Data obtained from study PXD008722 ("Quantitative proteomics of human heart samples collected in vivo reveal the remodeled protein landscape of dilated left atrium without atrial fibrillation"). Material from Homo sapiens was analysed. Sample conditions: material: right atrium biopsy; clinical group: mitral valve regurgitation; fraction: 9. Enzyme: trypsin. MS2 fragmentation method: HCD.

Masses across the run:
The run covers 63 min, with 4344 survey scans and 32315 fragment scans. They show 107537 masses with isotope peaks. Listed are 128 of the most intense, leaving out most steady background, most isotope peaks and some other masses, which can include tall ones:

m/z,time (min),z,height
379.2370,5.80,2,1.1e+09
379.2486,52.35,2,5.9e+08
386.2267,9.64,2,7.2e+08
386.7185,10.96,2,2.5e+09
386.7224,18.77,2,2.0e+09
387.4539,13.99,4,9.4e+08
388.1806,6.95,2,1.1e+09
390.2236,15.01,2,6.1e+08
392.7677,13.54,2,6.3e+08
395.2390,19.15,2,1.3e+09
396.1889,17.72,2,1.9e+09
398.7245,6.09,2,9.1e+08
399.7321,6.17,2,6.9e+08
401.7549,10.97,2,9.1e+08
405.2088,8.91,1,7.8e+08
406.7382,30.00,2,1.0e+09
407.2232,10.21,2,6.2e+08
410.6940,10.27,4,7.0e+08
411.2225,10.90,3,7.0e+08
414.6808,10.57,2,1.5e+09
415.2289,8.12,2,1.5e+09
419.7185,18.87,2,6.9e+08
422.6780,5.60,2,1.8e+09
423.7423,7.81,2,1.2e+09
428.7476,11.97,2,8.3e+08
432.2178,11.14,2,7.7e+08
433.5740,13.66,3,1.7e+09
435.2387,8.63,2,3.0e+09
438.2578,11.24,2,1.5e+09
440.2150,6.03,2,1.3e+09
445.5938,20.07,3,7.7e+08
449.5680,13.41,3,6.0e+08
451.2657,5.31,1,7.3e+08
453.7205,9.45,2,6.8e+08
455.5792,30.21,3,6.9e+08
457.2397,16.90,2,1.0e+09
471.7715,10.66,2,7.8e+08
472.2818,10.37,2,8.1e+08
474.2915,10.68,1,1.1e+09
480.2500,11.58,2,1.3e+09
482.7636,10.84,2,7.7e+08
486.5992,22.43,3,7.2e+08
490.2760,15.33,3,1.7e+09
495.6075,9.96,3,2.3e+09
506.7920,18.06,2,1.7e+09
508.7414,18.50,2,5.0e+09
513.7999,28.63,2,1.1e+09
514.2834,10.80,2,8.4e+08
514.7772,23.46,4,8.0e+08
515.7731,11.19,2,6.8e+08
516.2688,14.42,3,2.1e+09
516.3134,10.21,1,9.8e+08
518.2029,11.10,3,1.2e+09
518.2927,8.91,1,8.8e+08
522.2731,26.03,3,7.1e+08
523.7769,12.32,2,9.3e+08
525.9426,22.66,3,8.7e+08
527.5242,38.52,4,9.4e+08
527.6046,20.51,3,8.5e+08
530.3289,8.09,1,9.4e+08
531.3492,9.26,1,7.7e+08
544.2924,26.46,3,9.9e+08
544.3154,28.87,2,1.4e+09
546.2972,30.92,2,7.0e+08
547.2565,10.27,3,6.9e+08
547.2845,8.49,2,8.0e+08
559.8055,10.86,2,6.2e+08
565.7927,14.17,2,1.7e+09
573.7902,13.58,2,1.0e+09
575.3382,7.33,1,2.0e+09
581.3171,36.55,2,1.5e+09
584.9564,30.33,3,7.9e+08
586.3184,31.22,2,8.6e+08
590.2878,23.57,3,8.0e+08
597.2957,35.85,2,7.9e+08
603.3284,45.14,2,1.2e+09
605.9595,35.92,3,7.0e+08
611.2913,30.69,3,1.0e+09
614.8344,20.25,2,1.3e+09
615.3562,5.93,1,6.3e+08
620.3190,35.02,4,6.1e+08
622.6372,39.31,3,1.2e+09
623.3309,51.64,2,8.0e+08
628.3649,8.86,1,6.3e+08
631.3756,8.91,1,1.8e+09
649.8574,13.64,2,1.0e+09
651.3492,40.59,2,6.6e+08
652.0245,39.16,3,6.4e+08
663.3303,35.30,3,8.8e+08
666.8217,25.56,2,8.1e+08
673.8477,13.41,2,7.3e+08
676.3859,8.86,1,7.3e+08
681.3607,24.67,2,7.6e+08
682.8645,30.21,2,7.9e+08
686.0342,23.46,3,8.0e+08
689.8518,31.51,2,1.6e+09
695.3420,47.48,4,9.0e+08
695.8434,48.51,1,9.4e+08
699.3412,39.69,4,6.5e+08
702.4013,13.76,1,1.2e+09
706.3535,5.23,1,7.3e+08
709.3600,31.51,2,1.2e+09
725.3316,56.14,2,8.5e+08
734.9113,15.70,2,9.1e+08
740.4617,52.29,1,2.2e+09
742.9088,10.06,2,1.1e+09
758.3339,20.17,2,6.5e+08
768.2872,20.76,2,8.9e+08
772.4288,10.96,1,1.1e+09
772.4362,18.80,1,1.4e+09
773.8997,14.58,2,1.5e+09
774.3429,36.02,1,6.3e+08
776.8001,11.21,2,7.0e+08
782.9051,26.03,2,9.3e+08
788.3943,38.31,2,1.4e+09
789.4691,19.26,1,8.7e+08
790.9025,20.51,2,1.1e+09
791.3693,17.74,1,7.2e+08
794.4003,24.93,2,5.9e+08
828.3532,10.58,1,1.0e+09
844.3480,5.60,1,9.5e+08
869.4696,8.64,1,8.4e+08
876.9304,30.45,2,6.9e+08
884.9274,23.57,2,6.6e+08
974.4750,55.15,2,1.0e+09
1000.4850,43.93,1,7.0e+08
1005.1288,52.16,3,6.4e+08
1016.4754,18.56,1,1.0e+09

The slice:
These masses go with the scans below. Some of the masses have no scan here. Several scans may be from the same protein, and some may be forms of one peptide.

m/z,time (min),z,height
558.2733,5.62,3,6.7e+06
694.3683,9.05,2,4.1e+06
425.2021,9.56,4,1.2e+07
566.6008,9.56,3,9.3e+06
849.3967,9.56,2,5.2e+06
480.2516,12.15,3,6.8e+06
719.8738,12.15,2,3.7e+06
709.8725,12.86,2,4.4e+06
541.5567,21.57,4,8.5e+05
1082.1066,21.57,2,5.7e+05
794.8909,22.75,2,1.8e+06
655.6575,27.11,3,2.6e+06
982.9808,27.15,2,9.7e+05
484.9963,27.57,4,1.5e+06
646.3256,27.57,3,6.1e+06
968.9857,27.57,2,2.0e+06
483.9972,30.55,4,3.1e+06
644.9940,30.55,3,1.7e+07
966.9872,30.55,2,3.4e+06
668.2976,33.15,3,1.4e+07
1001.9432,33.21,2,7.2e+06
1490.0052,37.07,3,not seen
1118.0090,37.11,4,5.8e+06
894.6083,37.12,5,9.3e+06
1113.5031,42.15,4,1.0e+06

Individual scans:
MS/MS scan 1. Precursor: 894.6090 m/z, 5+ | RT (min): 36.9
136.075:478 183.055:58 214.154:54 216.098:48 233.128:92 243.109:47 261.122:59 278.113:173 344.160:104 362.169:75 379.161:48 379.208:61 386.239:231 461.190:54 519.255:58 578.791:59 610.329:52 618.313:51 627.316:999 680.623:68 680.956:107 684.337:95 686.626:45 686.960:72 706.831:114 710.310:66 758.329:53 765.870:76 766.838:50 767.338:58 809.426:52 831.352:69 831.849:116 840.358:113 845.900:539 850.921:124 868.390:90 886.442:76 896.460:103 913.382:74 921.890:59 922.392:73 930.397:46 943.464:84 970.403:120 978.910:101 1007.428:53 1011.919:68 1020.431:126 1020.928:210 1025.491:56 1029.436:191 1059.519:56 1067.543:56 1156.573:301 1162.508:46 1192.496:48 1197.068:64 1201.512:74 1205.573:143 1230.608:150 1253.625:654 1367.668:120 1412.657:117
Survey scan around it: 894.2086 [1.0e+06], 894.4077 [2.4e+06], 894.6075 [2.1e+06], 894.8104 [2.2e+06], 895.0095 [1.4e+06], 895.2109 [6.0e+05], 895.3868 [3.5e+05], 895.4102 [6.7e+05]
Rank 1: QIHMVHKPDDDTDM(ox)YNTPYTYNAGLYNPPYSAQSHPAAK isolated at M+2
Certainty: 55%
Alternatives: QIHM(ox)VHKPDDDTDMYNTPYTYNAGLYNPPYSAQSHPAAK isolated at M+2, probability 35%
Protein: Sorbin and SH3 domain-containing protein 2 (SORBS2, O94875)
Explained peaks, assuming the first: {"136.075": "imm. Y", "214.154": "a2", "216.098": "internal NT", "233.128": "internal PY-CO", "243.109": "internal NAG", "261.122": "internal PY", "278.113": "internal YN", "344.160": "internal TPY-H2O", "362.169": "internal TPY", "379.161": "internal YNT", "379.208": "b3", "386.239": "y4", "578.791": "y11++", "610.329": "y6", "618.313": "y12-H2O++", "627.316": "y12++", "684.337": "y13++", "686.626": "b17+++", "686.960": "b17+++ isotope", "710.310": "internal PYTYNA", "758.329": "b13-NH3++", "765.870": "y14++", "766.838": "b13++", "767.338": "b13++ isotope", "809.426": "y8", "831.352": "b14-H2O++", "831.849": "b14-NH3++", "840.358": "b14++", "850.921": "y16++", "886.442": "y17++", "896.460": "y9", "913.382": "b15-NH3++", "921.890": "b15++", "922.392": "b15++ isotope", "943.464": "y18++", "970.403": "b16-NH3++", "978.910": "b16++", "1020.431": "b17-H2O++", "1020.928": "b17-NH3++", "1029.436": "b17++", "1059.519": "y10", "1156.573": "y11", "1197.068": "y22-NH3++", "1201.512": "b20-NH3++", "1205.573": "y22++", "1253.625": "y12", "1367.668": "y13"}

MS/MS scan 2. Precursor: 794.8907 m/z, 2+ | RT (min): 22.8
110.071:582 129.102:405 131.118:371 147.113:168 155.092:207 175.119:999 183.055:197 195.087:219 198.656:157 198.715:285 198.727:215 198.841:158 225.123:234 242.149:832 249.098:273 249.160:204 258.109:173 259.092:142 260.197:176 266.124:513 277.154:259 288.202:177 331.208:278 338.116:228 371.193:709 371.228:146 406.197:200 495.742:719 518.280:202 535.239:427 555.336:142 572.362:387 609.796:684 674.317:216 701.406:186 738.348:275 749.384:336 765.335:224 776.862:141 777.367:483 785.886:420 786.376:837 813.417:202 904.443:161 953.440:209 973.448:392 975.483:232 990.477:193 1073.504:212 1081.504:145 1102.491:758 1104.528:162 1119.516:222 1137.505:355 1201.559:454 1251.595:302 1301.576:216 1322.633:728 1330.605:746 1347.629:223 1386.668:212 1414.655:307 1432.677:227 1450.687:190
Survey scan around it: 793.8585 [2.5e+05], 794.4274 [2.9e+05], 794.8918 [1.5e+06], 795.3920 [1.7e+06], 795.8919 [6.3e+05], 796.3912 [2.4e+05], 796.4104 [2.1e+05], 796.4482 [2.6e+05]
Rank 1: LQEVEC(cam)EEQRLR
Certainty: 99%
Protein: Sorting nexin-1 (SNX1, Q13596)
Explained peaks: {"175.119": "y1", "225.123": "b2-NH3", "242.149": "b2", "258.109": "internal QE", "259.092": "internal EE", "288.202": "y2", "371.193": "b3", "495.742": "y7++", "555.336": "y4-NH3", "572.362": "y4", "609.796": "y9++", "674.317": "y10++", "701.406": "y5", "738.348": "y11++", "785.886": "precursor-H2O++", "786.376": "precursor-NH3++", "813.417": "y6-NH3", "973.448": "y7-NH3", "990.477": "y7", "1102.491": "y8-NH3", "1119.516": "y8", "1201.559": "y9-NH3", "1301.576": "b10", "1330.605": "y10-NH3", "1347.629": "y10", "1386.668": "a11", "1414.655": "b11"}
Likely interfering peptide: HQAFEAELSANQSR, 2+, precursor 794.38. Ions: b2 266.124, y8 904.443, y9 975.483, y10 1104.528, y11 1251.595, y12 1322.633, y13 1450.687

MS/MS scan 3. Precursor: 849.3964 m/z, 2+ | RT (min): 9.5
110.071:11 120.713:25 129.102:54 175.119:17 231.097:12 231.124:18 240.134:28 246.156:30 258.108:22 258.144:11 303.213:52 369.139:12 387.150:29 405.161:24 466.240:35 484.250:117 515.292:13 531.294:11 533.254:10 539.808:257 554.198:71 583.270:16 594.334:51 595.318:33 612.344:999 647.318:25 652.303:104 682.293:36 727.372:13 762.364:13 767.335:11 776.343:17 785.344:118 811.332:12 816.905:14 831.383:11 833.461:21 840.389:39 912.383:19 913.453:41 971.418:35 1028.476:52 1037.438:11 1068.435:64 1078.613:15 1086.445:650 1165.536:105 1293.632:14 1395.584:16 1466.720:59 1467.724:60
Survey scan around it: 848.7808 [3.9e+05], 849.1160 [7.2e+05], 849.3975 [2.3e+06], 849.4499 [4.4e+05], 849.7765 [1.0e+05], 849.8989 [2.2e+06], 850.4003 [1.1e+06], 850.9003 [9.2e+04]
Rank 1: SSTEKHDWDPPDRK
Certainty: 99%
Protein: Sorbin and SH3 domain-containing protein 2 (SORBS2, O94875)
Explained peaks: {"110.071": "imm. H", "129.102": "y1-H2O", "231.097": "internal TE", "240.134": "internal EK-H2O", "258.108": "b3-H2O", "258.144": "internal EK", "303.213": "y2", "387.150": "b4-H2O", "405.161": "b4", "466.240": "internal PPDR", "515.292": "y4", "533.254": "b5", "554.198": "internal HDWD", "583.270": "y9++", "594.334": "y5-H2O", "595.318": "y5-NH3", "612.344": "y5", "647.318": "y10++", "652.303": "b6-H2O", "727.372": "y6", "762.364": "y12++", "767.335": "b7-H2O", "776.343": "b13++", "785.344": "b7", "840.389": "precursor-H2O++", "913.453": "y7", "971.418": "b8", "1028.476": "y8", "1068.435": "b9-H2O", "1086.445": "b9", "1165.536": "y9", "1293.632": "y10", "1395.584": "b12"}

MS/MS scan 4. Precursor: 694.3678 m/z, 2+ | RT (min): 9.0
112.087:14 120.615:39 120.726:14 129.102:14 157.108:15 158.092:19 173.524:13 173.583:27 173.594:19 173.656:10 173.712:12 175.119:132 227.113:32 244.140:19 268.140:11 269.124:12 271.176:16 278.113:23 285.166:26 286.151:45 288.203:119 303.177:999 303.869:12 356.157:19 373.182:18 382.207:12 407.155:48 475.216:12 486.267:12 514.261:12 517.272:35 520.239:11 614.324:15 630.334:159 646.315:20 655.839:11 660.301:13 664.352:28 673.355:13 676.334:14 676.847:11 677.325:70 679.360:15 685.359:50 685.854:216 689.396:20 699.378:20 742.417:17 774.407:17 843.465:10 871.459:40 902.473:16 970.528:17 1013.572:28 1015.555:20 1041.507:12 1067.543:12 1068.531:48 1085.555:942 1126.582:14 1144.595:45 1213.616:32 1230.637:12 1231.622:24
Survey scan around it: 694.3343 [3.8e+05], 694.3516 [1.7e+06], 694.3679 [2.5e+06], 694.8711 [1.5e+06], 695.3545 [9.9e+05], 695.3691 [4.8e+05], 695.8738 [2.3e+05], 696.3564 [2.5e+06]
Rank 1: SRELQKEVDQR
Certainty: 99%
Protein: Cdc42-interacting protein 4 (TRIP10, Q15642)
Explained peaks: {"112.087": "imm. R-NH3", "157.108": "y1-H2O", "158.092": "y1-NH3", "175.119": "y1", "227.113": "b2-NH3", "244.140": "b2", "285.166": "y2-H2O", "286.151": "y2-NH3", "303.177": "y2", "356.157": "b3-NH3", "373.182": "b3", "486.267": "b4", "517.272": "y4", "614.324": "b5", "646.315": "y5", "685.359": "precursor-H2O++", "685.854": "precursor-NH3++", "742.417": "b6", "774.407": "y6", "843.465": "a7", "871.459": "b7", "902.473": "y7", "970.528": "b8", "1015.555": "y8", "1067.543": "b9-H2O", "1068.531": "b9-NH3", "1085.555": "b9", "1126.582": "y9-H2O", "1144.595": "y9", "1213.616": "b10"}

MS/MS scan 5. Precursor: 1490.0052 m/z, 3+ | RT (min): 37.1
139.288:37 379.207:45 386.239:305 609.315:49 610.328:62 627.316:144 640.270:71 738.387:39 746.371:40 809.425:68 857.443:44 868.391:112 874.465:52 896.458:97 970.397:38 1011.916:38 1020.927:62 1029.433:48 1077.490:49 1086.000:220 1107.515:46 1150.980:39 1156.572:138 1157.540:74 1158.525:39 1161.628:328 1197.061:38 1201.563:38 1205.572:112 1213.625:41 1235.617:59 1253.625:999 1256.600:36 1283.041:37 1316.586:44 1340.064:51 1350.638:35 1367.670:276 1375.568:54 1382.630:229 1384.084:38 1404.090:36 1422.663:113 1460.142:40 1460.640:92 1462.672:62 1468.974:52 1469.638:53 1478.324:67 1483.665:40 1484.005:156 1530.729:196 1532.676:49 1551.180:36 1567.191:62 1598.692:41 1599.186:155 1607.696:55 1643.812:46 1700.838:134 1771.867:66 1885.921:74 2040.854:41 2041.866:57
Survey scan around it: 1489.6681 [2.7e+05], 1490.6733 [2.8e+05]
Rank 1: QIHMVHKPDDDTDM(ox)YNTPYTYNAGLYNPPYSAQSHPAAK isolated at M+1
Certainty: 90%
Protein: Sorbin and SH3 domain-containing protein 2 (SORBS2, O94875)
Explained peaks: {"379.207": "b3", "386.239": "y4", "609.315": "b5", "610.328": "y6", "627.316": "y12++", "738.387": "y7", "746.371": "b6", "809.425": "y8", "857.443": "b7-NH3", "874.465": "b7", "896.458": "y9", "970.397": "b16-NH3++", "1020.927": "b17-NH3++", "1029.433": "b17++", "1150.980": "b19-NH3++", "1156.572": "y11", "1197.061": "y22-NH3++", "1201.563": "b10", "1205.572": "y22++", "1235.617": "y12-H2O", "1253.625": "y12", "1283.041": "b21-NH3++", "1316.586": "b11", "1340.064": "b22-NH3++", "1350.638": "y13-NH3", "1367.670": "y13", "1375.568": "b23-NH3++", "1384.084": "b23++", "1404.090": "b24-NH3++", "1460.142": "b25-H2O++", "1460.640": "b25-NH3++", "1483.665": "precursor-H2O+++", "1484.005": "precursor-NH3+++", "1530.729": "y14", "1532.676": "b13", "1567.191": "y28-H2O++", "1598.692": "b27-H2O++", "1599.186": "b27-NH3++", "1607.696": "b27++", "1643.812": "y15", "1700.838": "y16", "1771.867": "y17", "1885.921": "y18", "2040.854": "b17-NH3", "2041.866": "b17-NH3 isotope"}

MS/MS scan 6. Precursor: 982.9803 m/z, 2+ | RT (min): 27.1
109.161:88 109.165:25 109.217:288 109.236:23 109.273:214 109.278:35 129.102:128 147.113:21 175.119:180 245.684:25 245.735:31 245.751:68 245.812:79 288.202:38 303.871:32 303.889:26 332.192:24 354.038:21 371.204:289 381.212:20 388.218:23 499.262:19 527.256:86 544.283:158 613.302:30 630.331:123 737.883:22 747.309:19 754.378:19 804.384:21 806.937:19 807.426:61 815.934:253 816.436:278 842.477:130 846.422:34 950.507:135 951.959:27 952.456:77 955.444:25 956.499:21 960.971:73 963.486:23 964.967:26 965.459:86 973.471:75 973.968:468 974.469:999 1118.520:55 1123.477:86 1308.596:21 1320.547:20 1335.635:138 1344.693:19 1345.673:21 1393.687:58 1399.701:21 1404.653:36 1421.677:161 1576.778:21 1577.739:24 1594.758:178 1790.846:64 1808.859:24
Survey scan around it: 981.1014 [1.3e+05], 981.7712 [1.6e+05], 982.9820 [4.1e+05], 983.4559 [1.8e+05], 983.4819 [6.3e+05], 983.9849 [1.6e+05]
Rank 1: RVDQNW(diox)YEGKIPGTNR
Certainty: 85%
Protein: Sorbin and SH3 domain-containing protein 2 (SORBS2, O94875)
Explained peaks: {"175.119": "y1", "371.204": "b3", "499.262": "b4", "527.256": "y5-NH3", "544.283": "y5", "613.302": "b5", "842.477": "y8", "973.968": "precursor-H2O++", "974.469": "precursor-NH3++", "1123.477": "b8", "1308.596": "b10", "1335.635": "y11-NH3", "1393.687": "a11", "1404.653": "b11-NH3", "1421.677": "b11", "1577.739": "y13-NH3", "1594.758": "y13", "1790.846": "b15", "1808.859": "y15"}

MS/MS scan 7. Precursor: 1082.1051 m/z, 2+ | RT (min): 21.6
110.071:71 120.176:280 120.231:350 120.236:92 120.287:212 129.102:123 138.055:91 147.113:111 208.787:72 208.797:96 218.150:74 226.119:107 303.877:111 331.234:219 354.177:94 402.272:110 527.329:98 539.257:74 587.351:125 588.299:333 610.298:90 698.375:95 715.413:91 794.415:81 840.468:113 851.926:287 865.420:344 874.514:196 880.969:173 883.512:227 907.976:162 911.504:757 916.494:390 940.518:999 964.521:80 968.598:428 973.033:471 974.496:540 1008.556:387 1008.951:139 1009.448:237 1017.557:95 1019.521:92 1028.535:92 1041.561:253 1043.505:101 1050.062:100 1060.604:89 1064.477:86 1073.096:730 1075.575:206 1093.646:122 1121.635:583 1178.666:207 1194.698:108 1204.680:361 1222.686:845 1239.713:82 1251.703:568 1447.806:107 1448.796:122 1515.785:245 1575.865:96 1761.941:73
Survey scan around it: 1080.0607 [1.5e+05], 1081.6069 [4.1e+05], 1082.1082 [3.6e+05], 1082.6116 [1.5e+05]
Rank 1: RLKEQGQAPITPQQGQALAK isolated at M+1
Certainty: 99%
Protein: Rho-related GTP-binding protein RhoG (RHOG, P84095)
Explained peaks: {"129.102": "y1-H2O", "147.113": "y1", "218.150": "y2", "226.119": "internal PQ", "331.234": "y3", "354.177": "internal PQQ", "402.272": "y4", "527.329": "b4", "539.257": "internal PQQGQ", "587.351": "y6", "698.375": "y7-NH3", "715.413": "y7", "840.468": "b7", "880.969": "b16++", "883.512": "a8", "907.976": "b17-NH3++", "911.504": "b8", "916.494": "b17++", "940.518": "y9", "964.521": "b18-NH3++", "973.033": "b18++", "1008.556": "b9", "1041.561": "y10", "1073.096": "precursor-NH3++", "1093.646": "a10", "1121.635": "b10", "1194.698": "a11", "1204.680": "b11-H2O", "1222.686": "b11", "1251.703": "y12", "1447.806": "b13", "1575.865": "b14"}

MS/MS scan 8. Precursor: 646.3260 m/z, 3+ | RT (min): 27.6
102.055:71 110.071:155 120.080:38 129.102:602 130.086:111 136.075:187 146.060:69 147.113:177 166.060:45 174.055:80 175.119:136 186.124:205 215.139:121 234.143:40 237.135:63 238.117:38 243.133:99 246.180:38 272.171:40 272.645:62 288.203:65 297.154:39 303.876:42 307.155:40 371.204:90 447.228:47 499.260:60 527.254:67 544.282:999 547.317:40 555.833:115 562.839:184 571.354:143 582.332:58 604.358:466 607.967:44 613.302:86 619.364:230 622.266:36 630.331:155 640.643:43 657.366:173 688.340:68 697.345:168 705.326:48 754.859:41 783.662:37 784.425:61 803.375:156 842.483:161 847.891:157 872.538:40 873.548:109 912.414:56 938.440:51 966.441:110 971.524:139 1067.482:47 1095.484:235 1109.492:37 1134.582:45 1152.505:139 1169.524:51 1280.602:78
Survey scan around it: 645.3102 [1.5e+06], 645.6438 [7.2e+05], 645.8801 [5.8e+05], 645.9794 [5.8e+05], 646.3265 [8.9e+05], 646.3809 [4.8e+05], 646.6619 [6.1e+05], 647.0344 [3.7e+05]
Against scan 6, this peptide measures about 27.99 Da lighter. The peaks in common include scan 6's b3, b4, b5, y1, y5 and y8. Moved by the same mass: scan 6's b8 to 1095.484, b10 to 1280.602.
Rank 1: RVDQNW(kyn)YEGKIPGTNR
Certainty: 90%
Protein: Sorbin and SH3 domain-containing protein 2 (SORBS2, O94875)
Explained peaks: {"102.055": "imm. E", "120.080": "b2-NH3++", "136.075": "imm. Y", "175.119": "y1", "186.124": "internal GK", "272.645": "y5++", "307.155": "b5++", "371.204": "b3", "447.228": "y4", "499.260": "b4", "527.254": "y5-NH3", "544.282": "y5", "613.302": "b5", "640.643": "precursor-NH3+++", "657.366": "y6", "688.340": "b11-H2O++", "697.345": "b11++", "803.375": "b6", "842.483": "y8", "938.440": "a7", "966.441": "b7", "971.524": "y9", "1067.482": "a8", "1095.484": "b8", "1134.582": "y10", "1152.505": "b9", "1280.602": "b10"}

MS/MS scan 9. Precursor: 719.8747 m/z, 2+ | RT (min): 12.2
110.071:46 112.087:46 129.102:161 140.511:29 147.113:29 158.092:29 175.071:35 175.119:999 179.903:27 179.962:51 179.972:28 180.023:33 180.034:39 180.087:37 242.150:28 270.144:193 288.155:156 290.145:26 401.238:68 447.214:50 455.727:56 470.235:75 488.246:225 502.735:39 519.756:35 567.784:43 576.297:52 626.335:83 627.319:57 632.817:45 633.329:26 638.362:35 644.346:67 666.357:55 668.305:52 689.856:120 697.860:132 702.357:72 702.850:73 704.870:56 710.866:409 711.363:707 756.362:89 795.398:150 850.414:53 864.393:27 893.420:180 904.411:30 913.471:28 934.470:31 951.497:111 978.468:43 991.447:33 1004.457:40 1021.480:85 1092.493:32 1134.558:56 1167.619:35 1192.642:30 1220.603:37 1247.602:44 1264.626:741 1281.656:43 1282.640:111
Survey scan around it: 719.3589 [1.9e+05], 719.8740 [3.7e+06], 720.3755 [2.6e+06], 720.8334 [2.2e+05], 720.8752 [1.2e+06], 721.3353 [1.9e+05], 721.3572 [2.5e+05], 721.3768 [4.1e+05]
Rank 1: SSILQHERPTDR
Certainty: 99%
Protein: a variant or close relative of Sorbin and SH3 domain-containing protein 2 (SORBS2, O94875)
Explained peaks: {"110.071": "imm. H", "112.087": "imm. R-NH3", "158.092": "y1-NH3", "175.071": "b2", "175.119": "y1", "242.150": "internal LQ", "270.144": "b3-H2O", "288.155": "b3", "290.145": "y2", "401.238": "b4", "447.214": "y7-NH3++", "455.727": "y7++", "470.235": "y4-H2O", "488.246": "y4", "519.756": "y8++", "567.784": "y9-NH3++", "576.297": "y9++", "626.335": "y5-H2O", "627.319": "y5-NH3", "632.817": "b11++", "638.362": "a6", "644.346": "y5", "666.357": "b6", "710.866": "precursor-H2O++", "711.363": "precursor-NH3++", "756.362": "y6-NH3", "795.398": "b7", "893.420": "y7-NH3", "934.470": "b8-NH3", "951.497": "b8", "1021.480": "y8-NH3", "1134.558": "y9-NH3", "1247.602": "b11-NH3", "1264.626": "b11"}

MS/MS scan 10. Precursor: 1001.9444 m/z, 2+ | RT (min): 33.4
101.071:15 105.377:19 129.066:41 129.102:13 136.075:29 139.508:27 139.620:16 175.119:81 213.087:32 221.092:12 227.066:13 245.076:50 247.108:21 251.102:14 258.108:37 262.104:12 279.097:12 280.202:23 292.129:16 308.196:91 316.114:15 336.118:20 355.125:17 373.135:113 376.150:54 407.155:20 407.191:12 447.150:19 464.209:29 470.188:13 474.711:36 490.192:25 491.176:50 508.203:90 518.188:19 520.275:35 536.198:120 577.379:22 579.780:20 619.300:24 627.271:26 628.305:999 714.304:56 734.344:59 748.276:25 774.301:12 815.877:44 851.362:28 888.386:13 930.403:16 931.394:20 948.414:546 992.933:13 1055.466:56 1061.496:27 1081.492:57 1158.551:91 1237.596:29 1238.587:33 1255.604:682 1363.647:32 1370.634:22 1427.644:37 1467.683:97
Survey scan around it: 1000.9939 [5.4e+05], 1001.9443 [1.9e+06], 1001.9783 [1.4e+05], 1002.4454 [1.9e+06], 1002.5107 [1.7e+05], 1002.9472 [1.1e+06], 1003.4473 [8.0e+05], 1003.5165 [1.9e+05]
Rank 1: GAEDYPDPPIPHSYSSDR
Certainty: 99%
Protein: Sorbin and SH3 domain-containing protein 2 (SORBS2, O94875)
Explained peaks: {"101.071": "a2", "129.066": "b2", "136.075": "imm. Y", "175.119": "y1", "213.087": "internal PD", "227.066": "internal ED-H2O", "245.076": "internal ED", "251.102": "internal SY", "258.108": "b3", "279.097": "internal DY", "308.196": "internal PPI", "316.114": "internal AED", "355.125": "b4-H2O", "373.135": "b4", "376.150": "internal DYP", "407.191": "internal PDPP", "464.209": "y4", "491.176": "internal DYPD", "508.203": "a5", "518.188": "b5-H2O", "520.275": "internal PDPPI", "536.198": "b5", "579.780": "y10++", "619.300": "y11-H2O++", "627.271": "y5", "628.305": "y11++", "714.304": "y6", "734.344": "y13++", "748.276": "b7", "815.877": "y14++", "851.362": "y7", "930.403": "y8-H2O", "931.394": "y8-NH3", "948.414": "y8", "992.933": "precursor-H2O++", "1055.466": "b10", "1061.496": "y9", "1158.551": "y10", "1237.596": "y11-H2O", "1238.587": "y11-NH3", "1255.604": "y11", "1370.634": "y12", "1467.683": "y13"}

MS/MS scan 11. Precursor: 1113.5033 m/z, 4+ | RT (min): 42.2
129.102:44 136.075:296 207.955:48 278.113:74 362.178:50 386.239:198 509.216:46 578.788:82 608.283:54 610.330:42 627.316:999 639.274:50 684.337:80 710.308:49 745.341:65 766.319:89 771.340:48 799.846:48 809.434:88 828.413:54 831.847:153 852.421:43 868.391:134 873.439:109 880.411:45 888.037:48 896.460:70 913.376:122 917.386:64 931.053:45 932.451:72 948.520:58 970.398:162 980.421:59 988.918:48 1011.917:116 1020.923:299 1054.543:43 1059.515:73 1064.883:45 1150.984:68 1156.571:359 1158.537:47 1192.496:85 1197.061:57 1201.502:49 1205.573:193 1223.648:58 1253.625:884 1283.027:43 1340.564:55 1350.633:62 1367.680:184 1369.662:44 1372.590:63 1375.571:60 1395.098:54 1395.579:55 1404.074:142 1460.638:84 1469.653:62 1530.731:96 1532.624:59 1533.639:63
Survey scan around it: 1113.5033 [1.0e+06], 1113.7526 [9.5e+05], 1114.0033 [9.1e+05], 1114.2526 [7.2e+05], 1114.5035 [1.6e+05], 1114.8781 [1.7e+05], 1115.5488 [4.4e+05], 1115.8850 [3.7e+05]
Rank 1: QIHMVHKPDDDTDMYNTPYTYNAGLYNPPYSAQSHPAAK
Certainty: 90%
Protein: Sorbin and SH3 domain-containing protein 2 (SORBS2, O94875)
Explained peaks: {"129.102": "y1-H2O", "136.075": "imm. Y", "278.113": "internal YN", "362.178": "b3-NH3", "386.239": "y4", "578.788": "y11++", "610.330": "y6", "627.316": "y12++", "639.274": "internal PYTYN", "684.337": "y13++", "710.308": "internal PYTYNA", "896.460": "y9", "1059.515": "y10", "1156.571": "y11", "1197.061": "y22-NH3++", "1205.573": "y22++", "1253.625": "y12", "1340.564": "b22++", "1350.633": "y13-NH3", "1530.731": "y14"}

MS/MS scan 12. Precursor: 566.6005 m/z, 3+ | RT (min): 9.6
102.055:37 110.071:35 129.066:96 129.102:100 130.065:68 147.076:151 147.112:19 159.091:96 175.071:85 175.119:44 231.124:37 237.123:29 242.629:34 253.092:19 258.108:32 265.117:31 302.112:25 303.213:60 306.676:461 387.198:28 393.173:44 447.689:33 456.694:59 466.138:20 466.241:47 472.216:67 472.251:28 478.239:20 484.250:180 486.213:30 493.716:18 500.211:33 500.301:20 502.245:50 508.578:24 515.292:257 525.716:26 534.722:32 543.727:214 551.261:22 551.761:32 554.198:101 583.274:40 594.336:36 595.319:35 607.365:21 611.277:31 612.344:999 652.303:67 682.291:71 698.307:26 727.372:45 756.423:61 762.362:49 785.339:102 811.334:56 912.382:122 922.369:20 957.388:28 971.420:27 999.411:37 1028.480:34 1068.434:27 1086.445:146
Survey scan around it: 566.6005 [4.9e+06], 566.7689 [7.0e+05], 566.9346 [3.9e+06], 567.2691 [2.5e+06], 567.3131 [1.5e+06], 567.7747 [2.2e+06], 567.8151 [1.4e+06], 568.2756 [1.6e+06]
Same neutral mass as scan 3, at another charge and at about the same time. Shared peaks include scan 3's b9, y2, y4, y5, y6, y8, y9++ and y12++.
Rank 1: SSTEKHDWDPPDRK
Certainty: 99%
Protein: Sorbin and SH3 domain-containing protein 2 (SORBS2, O94875)
Explained peaks: {"102.055": "imm. E", "110.071": "imm. H", "129.102": "y1-H2O", "147.076": "a2", "147.112": "y1", "159.091": "imm. W", "175.071": "b2", "253.092": "internal HD", "258.108": "b3-H2O", "302.112": "internal DW", "303.213": "y2", "306.676": "y5++", "393.173": "b7++", "466.241": "internal PPDR", "486.213": "b8++", "508.578": "y12+++", "515.292": "y4", "534.722": "b9-H2O++", "543.727": "b9++", "554.198": "internal HDWD", "583.274": "y9++", "594.336": "y5-H2O", "595.319": "y5-NH3", "612.344": "y5", "652.303": "b6-H2O", "727.372": "y6", "762.362": "y12++", "785.339": "b7", "971.420": "b8", "1028.480": "y8", "1068.434": "b9-H2O", "1086.445": "b9"}

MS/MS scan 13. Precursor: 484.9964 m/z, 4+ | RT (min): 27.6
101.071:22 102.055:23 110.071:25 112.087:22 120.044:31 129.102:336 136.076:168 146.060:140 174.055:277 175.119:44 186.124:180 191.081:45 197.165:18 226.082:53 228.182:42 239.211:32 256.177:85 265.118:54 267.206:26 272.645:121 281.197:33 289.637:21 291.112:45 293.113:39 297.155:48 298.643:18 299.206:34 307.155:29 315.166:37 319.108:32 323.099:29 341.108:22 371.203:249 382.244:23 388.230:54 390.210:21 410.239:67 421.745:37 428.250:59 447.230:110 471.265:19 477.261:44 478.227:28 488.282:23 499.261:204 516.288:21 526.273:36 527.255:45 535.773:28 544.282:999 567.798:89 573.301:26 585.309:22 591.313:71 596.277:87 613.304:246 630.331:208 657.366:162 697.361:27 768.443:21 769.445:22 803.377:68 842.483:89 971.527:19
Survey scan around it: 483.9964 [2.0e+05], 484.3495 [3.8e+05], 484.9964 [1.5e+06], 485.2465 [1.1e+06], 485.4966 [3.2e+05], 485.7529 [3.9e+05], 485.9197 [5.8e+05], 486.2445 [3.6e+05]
Same neutral mass as scan 8, in a different charge state and at about the same time. The peaks in common include that scan's b6, y1, y4, y5, y5++, y6, y8 and y9.
Rank 1: RVDQNW(kyn)YEGKIPGTNR
Certainty: 90%
Protein: Sorbin and SH3 domain-containing protein 2 (SORBS2, O94875)
Explained peaks: {"101.071": "imm. Q", "102.055": "imm. E", "112.087": "imm. R-NH3", "136.076": "imm. Y", "175.119": "y1", "186.124": "internal GK", "228.182": "a2", "256.177": "b2", "265.118": "internal YE-CO", "272.645": "y5++", "293.113": "internal YE", "297.155": "internal EGK-H2O", "298.643": "b5-NH3++", "299.206": "internal GKI", "307.155": "b5++", "315.166": "internal EGK", "371.203": "b3", "390.210": "y3", "421.745": "y8++", "428.250": "internal EGKI", "447.230": "y4", "471.265": "a4", "477.261": "y9-H2O++", "478.227": "internal YEGK", "499.261": "b4", "526.273": "y5-H2O", "527.255": "y5-NH3", "544.282": "y5", "567.798": "y10++", "585.309": "a5", "596.277": "b5-NH3", "613.304": "b5", "657.366": "y6", "803.377": "b6", "842.483": "y8", "971.527": "y9"}

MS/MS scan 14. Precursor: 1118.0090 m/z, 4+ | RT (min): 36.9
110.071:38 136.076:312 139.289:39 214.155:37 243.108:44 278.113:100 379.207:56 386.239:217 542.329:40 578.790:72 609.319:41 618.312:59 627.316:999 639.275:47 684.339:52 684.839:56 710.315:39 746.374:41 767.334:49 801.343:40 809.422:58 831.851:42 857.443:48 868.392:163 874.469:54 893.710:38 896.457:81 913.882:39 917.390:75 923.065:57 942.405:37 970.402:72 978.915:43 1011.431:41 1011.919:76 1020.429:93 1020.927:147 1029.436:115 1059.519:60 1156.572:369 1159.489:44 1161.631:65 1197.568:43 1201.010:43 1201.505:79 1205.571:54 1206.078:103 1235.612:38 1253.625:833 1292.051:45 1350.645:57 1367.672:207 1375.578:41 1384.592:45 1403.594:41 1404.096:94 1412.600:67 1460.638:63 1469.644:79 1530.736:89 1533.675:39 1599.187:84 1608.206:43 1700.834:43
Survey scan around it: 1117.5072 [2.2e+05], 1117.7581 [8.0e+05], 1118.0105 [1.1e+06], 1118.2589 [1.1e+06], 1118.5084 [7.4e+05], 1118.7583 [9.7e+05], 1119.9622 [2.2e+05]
Rank 1: QIHMVHKPDDDTDM(ox)YNTPYTYNAGLYNPPYSAQSHPAAK isolated at M+2
Certainty: 85%
Protein: Sorbin and SH3 domain-containing protein 2 (SORBS2, O94875)
Explained peaks: {"110.071": "imm. H", "136.076": "imm. Y", "214.155": "a2", "243.108": "internal NAG", "278.113": "internal YN", "379.207": "b3", "386.239": "y4", "578.790": "y11++", "609.319": "b5", "618.312": "y12-H2O++", "627.316": "y12++", "639.275": "internal PYTYN", "684.339": "y13++", "684.839": "y13++ isotope", "710.315": "internal PYTYNA", "746.374": "b6", "809.422": "y8", "831.851": "b14-NH3++", "857.443": "b7-NH3", "874.469": "b7", "896.457": "y9", "923.065": "b23+++", "970.402": "b16-NH3++", "978.915": "b16++", "1020.429": "b17-H2O++", "1020.927": "b17-NH3++", "1029.436": "b17++", "1059.519": "y10", "1156.572": "y11", "1159.489": "b19++", "1201.010": "b20-H2O++", "1201.505": "b20-NH3++", "1205.571": "y22++", "1206.078": "y22++ isotope", "1235.612": "y12-H2O", "1253.625": "y12", "1350.645": "y13-NH3", "1367.672": "y13", "1375.578": "b23-NH3++", "1403.594": "b24-H2O++", "1404.096": "b24-NH3++", "1412.600": "b24++", "1460.638": "b25-NH3++", "1530.736": "y14", "1599.187": "b27-NH3++", "1700.834": "y16"}

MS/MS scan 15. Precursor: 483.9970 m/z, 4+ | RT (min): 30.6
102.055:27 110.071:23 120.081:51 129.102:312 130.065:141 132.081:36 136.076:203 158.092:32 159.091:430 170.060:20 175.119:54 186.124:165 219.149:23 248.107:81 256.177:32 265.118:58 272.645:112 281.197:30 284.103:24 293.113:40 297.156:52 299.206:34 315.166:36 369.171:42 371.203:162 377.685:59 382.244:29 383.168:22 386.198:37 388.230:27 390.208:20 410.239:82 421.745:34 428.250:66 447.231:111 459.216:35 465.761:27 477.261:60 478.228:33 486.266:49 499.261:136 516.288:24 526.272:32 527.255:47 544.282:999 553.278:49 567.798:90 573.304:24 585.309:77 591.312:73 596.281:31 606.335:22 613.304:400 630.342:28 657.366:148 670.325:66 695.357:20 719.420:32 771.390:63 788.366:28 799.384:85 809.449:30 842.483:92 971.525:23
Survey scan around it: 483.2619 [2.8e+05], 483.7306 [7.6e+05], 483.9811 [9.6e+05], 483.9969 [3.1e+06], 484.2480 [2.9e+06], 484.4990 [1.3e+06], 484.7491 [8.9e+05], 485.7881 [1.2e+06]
Against scan 8, this peptide measures about 4.00 Da lighter. Recurring here: that scan's b5, y1, y4, y5, y5++, y6, y8 and y9. Shifted by that mass: that scan's b6 to 799.384.
Rank 1: RVDQNWYEGKIPGTNR
Certainty: 99%
Protein: Sorbin and SH3 domain-containing protein 2 (SORBS2, O94875)
Explained peaks: {"102.055": "imm. E", "120.081": "b2-NH3++", "136.076": "imm. Y", "158.092": "y1-NH3", "159.091": "imm. W", "175.119": "y1", "186.124": "internal GK", "256.177": "b2", "265.118": "internal YE-CO", "272.645": "y5++", "293.113": "internal YE", "297.156": "internal EGK-H2O", "299.206": "internal GKI", "315.166": "internal EGK", "371.203": "b3", "390.208": "y3", "421.745": "y8++", "428.250": "internal EGKI", "447.231": "y4", "477.261": "y9-H2O++", "478.228": "internal YEGK", "486.266": "y9++", "499.261": "b4", "526.272": "y5-H2O", "527.255": "y5-NH3", "544.282": "y5", "567.798": "y10++", "585.309": "a5", "596.281": "b5-NH3", "613.304": "b5", "657.366": "y6", "771.390": "a6", "799.384": "b6", "842.483": "y8", "971.525": "y9"}

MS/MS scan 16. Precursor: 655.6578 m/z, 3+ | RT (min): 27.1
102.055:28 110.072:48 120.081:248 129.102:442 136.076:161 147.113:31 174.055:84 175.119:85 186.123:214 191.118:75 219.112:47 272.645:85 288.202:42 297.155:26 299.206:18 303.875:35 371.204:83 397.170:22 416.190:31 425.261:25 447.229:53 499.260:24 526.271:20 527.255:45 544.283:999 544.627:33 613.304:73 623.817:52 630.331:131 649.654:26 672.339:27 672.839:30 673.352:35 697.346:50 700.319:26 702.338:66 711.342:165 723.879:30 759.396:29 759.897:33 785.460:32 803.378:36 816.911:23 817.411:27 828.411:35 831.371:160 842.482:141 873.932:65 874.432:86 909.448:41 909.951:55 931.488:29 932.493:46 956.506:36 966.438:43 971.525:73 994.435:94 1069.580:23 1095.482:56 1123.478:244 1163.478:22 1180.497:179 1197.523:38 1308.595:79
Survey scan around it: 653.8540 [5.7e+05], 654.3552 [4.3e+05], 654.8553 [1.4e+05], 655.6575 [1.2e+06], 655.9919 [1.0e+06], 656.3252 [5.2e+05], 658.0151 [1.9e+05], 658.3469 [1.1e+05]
The same neutral mass as scan 6, at another charge and at about the same time. Shared peaks include that scan's b3, b4, b5, b8, b10, y1, y5 and y8.
Rank 1: RVDQNW(diox)YEGKIPGTNR
Certainty: 90%
Protein: Sorbin and SH3 domain-containing protein 2 (SORBS2, O94875)
Explained peaks: {"102.055": "imm. E", "120.081": "b2-NH3++", "136.076": "imm. Y", "175.119": "y1", "186.123": "internal GK", "272.645": "y5++", "299.206": "internal GKI", "371.204": "b3", "416.190": "b6++", "447.229": "y4", "499.260": "b4", "526.271": "y5-H2O", "527.255": "y5-NH3", "544.283": "y5", "613.304": "b5", "649.654": "precursor-H2O+++", "702.338": "b11-H2O++", "711.342": "b11++", "785.460": "y7", "803.378": "a6", "831.371": "b6", "842.482": "y8", "966.438": "a7", "971.525": "y9", "994.435": "b7", "1095.482": "a8", "1123.478": "b8", "1163.478": "b9-NH3", "1180.497": "b9", "1308.595": "b10"}

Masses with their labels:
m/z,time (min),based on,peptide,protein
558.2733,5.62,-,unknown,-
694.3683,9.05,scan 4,SRELQKEVDQR,TRIP10
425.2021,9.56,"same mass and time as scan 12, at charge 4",SSTEKHDWDPPDRK,SORBS2
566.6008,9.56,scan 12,SSTEKHDWDPPDRK,SORBS2
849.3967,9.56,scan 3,SSTEKHDWDPPDRK,SORBS2
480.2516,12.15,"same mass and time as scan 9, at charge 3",SSILQHERPTDR,a variant or close relative of SORBS2
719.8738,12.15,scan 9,SSILQHERPTDR,a variant or close relative of SORBS2
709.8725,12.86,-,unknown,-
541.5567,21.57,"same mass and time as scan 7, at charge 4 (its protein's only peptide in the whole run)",RLKEQGQAPITPQQGQALAK isolated at M+1,RHOG (rests on one peptide)
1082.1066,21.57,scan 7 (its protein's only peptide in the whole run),RLKEQGQAPITPQQGQALAK isolated at M+1,RHOG (rests on one peptide)
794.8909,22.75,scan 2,LQEVEC(cam)EEQRLR,SNX1
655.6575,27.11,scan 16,RVDQNW(diox)YEGKIPGTNR,SORBS2
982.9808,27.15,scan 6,RVDQNW(diox)YEGKIPGTNR,SORBS2
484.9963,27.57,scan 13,RVDQNW(kyn)YEGKIPGTNR,SORBS2
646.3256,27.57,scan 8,RVDQNW(kyn)YEGKIPGTNR,SORBS2
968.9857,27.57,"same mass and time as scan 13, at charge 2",RVDQNW(kyn)YEGKIPGTNR,SORBS2
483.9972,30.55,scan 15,RVDQNWYEGKIPGTNR,SORBS2
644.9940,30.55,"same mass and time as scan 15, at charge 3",RVDQNWYEGKIPGTNR,SORBS2
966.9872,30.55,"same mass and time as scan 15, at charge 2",RVDQNWYEGKIPGTNR,SORBS2
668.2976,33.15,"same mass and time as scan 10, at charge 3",GAEDYPDPPIPHSYSSDR,SORBS2
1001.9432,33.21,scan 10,GAEDYPDPPIPHSYSSDR,SORBS2
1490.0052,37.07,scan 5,QIHMVHKPDDDTDM(ox)YNTPYTYNAGLYNPPYSAQSHPAAK isolated at M+1,SORBS2
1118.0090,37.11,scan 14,QIHMVHKPDDDTDM(ox)YNTPYTYNAGLYNPPYSAQSHPAAK isolated at M+2,SORBS2
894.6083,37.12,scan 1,QIHMVHKPDDDTDM(ox)YNTPYTYNAGLYNPPYSAQSHPAAK isolated at M+2 (site uncertain),SORBS2
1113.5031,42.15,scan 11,QIHMVHKPDDDTDMYNTPYTYNAGLYNPPYSAQSHPAAK,SORBS2

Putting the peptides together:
- Scans 1, 3, 5, 6, 8, 9, 10, 11, 12, 13, 14, 15 and 16: 5 peptides of Sorbin and SH3 domain-containing protein 2 (SORBS2, O94875) or of its close relatives.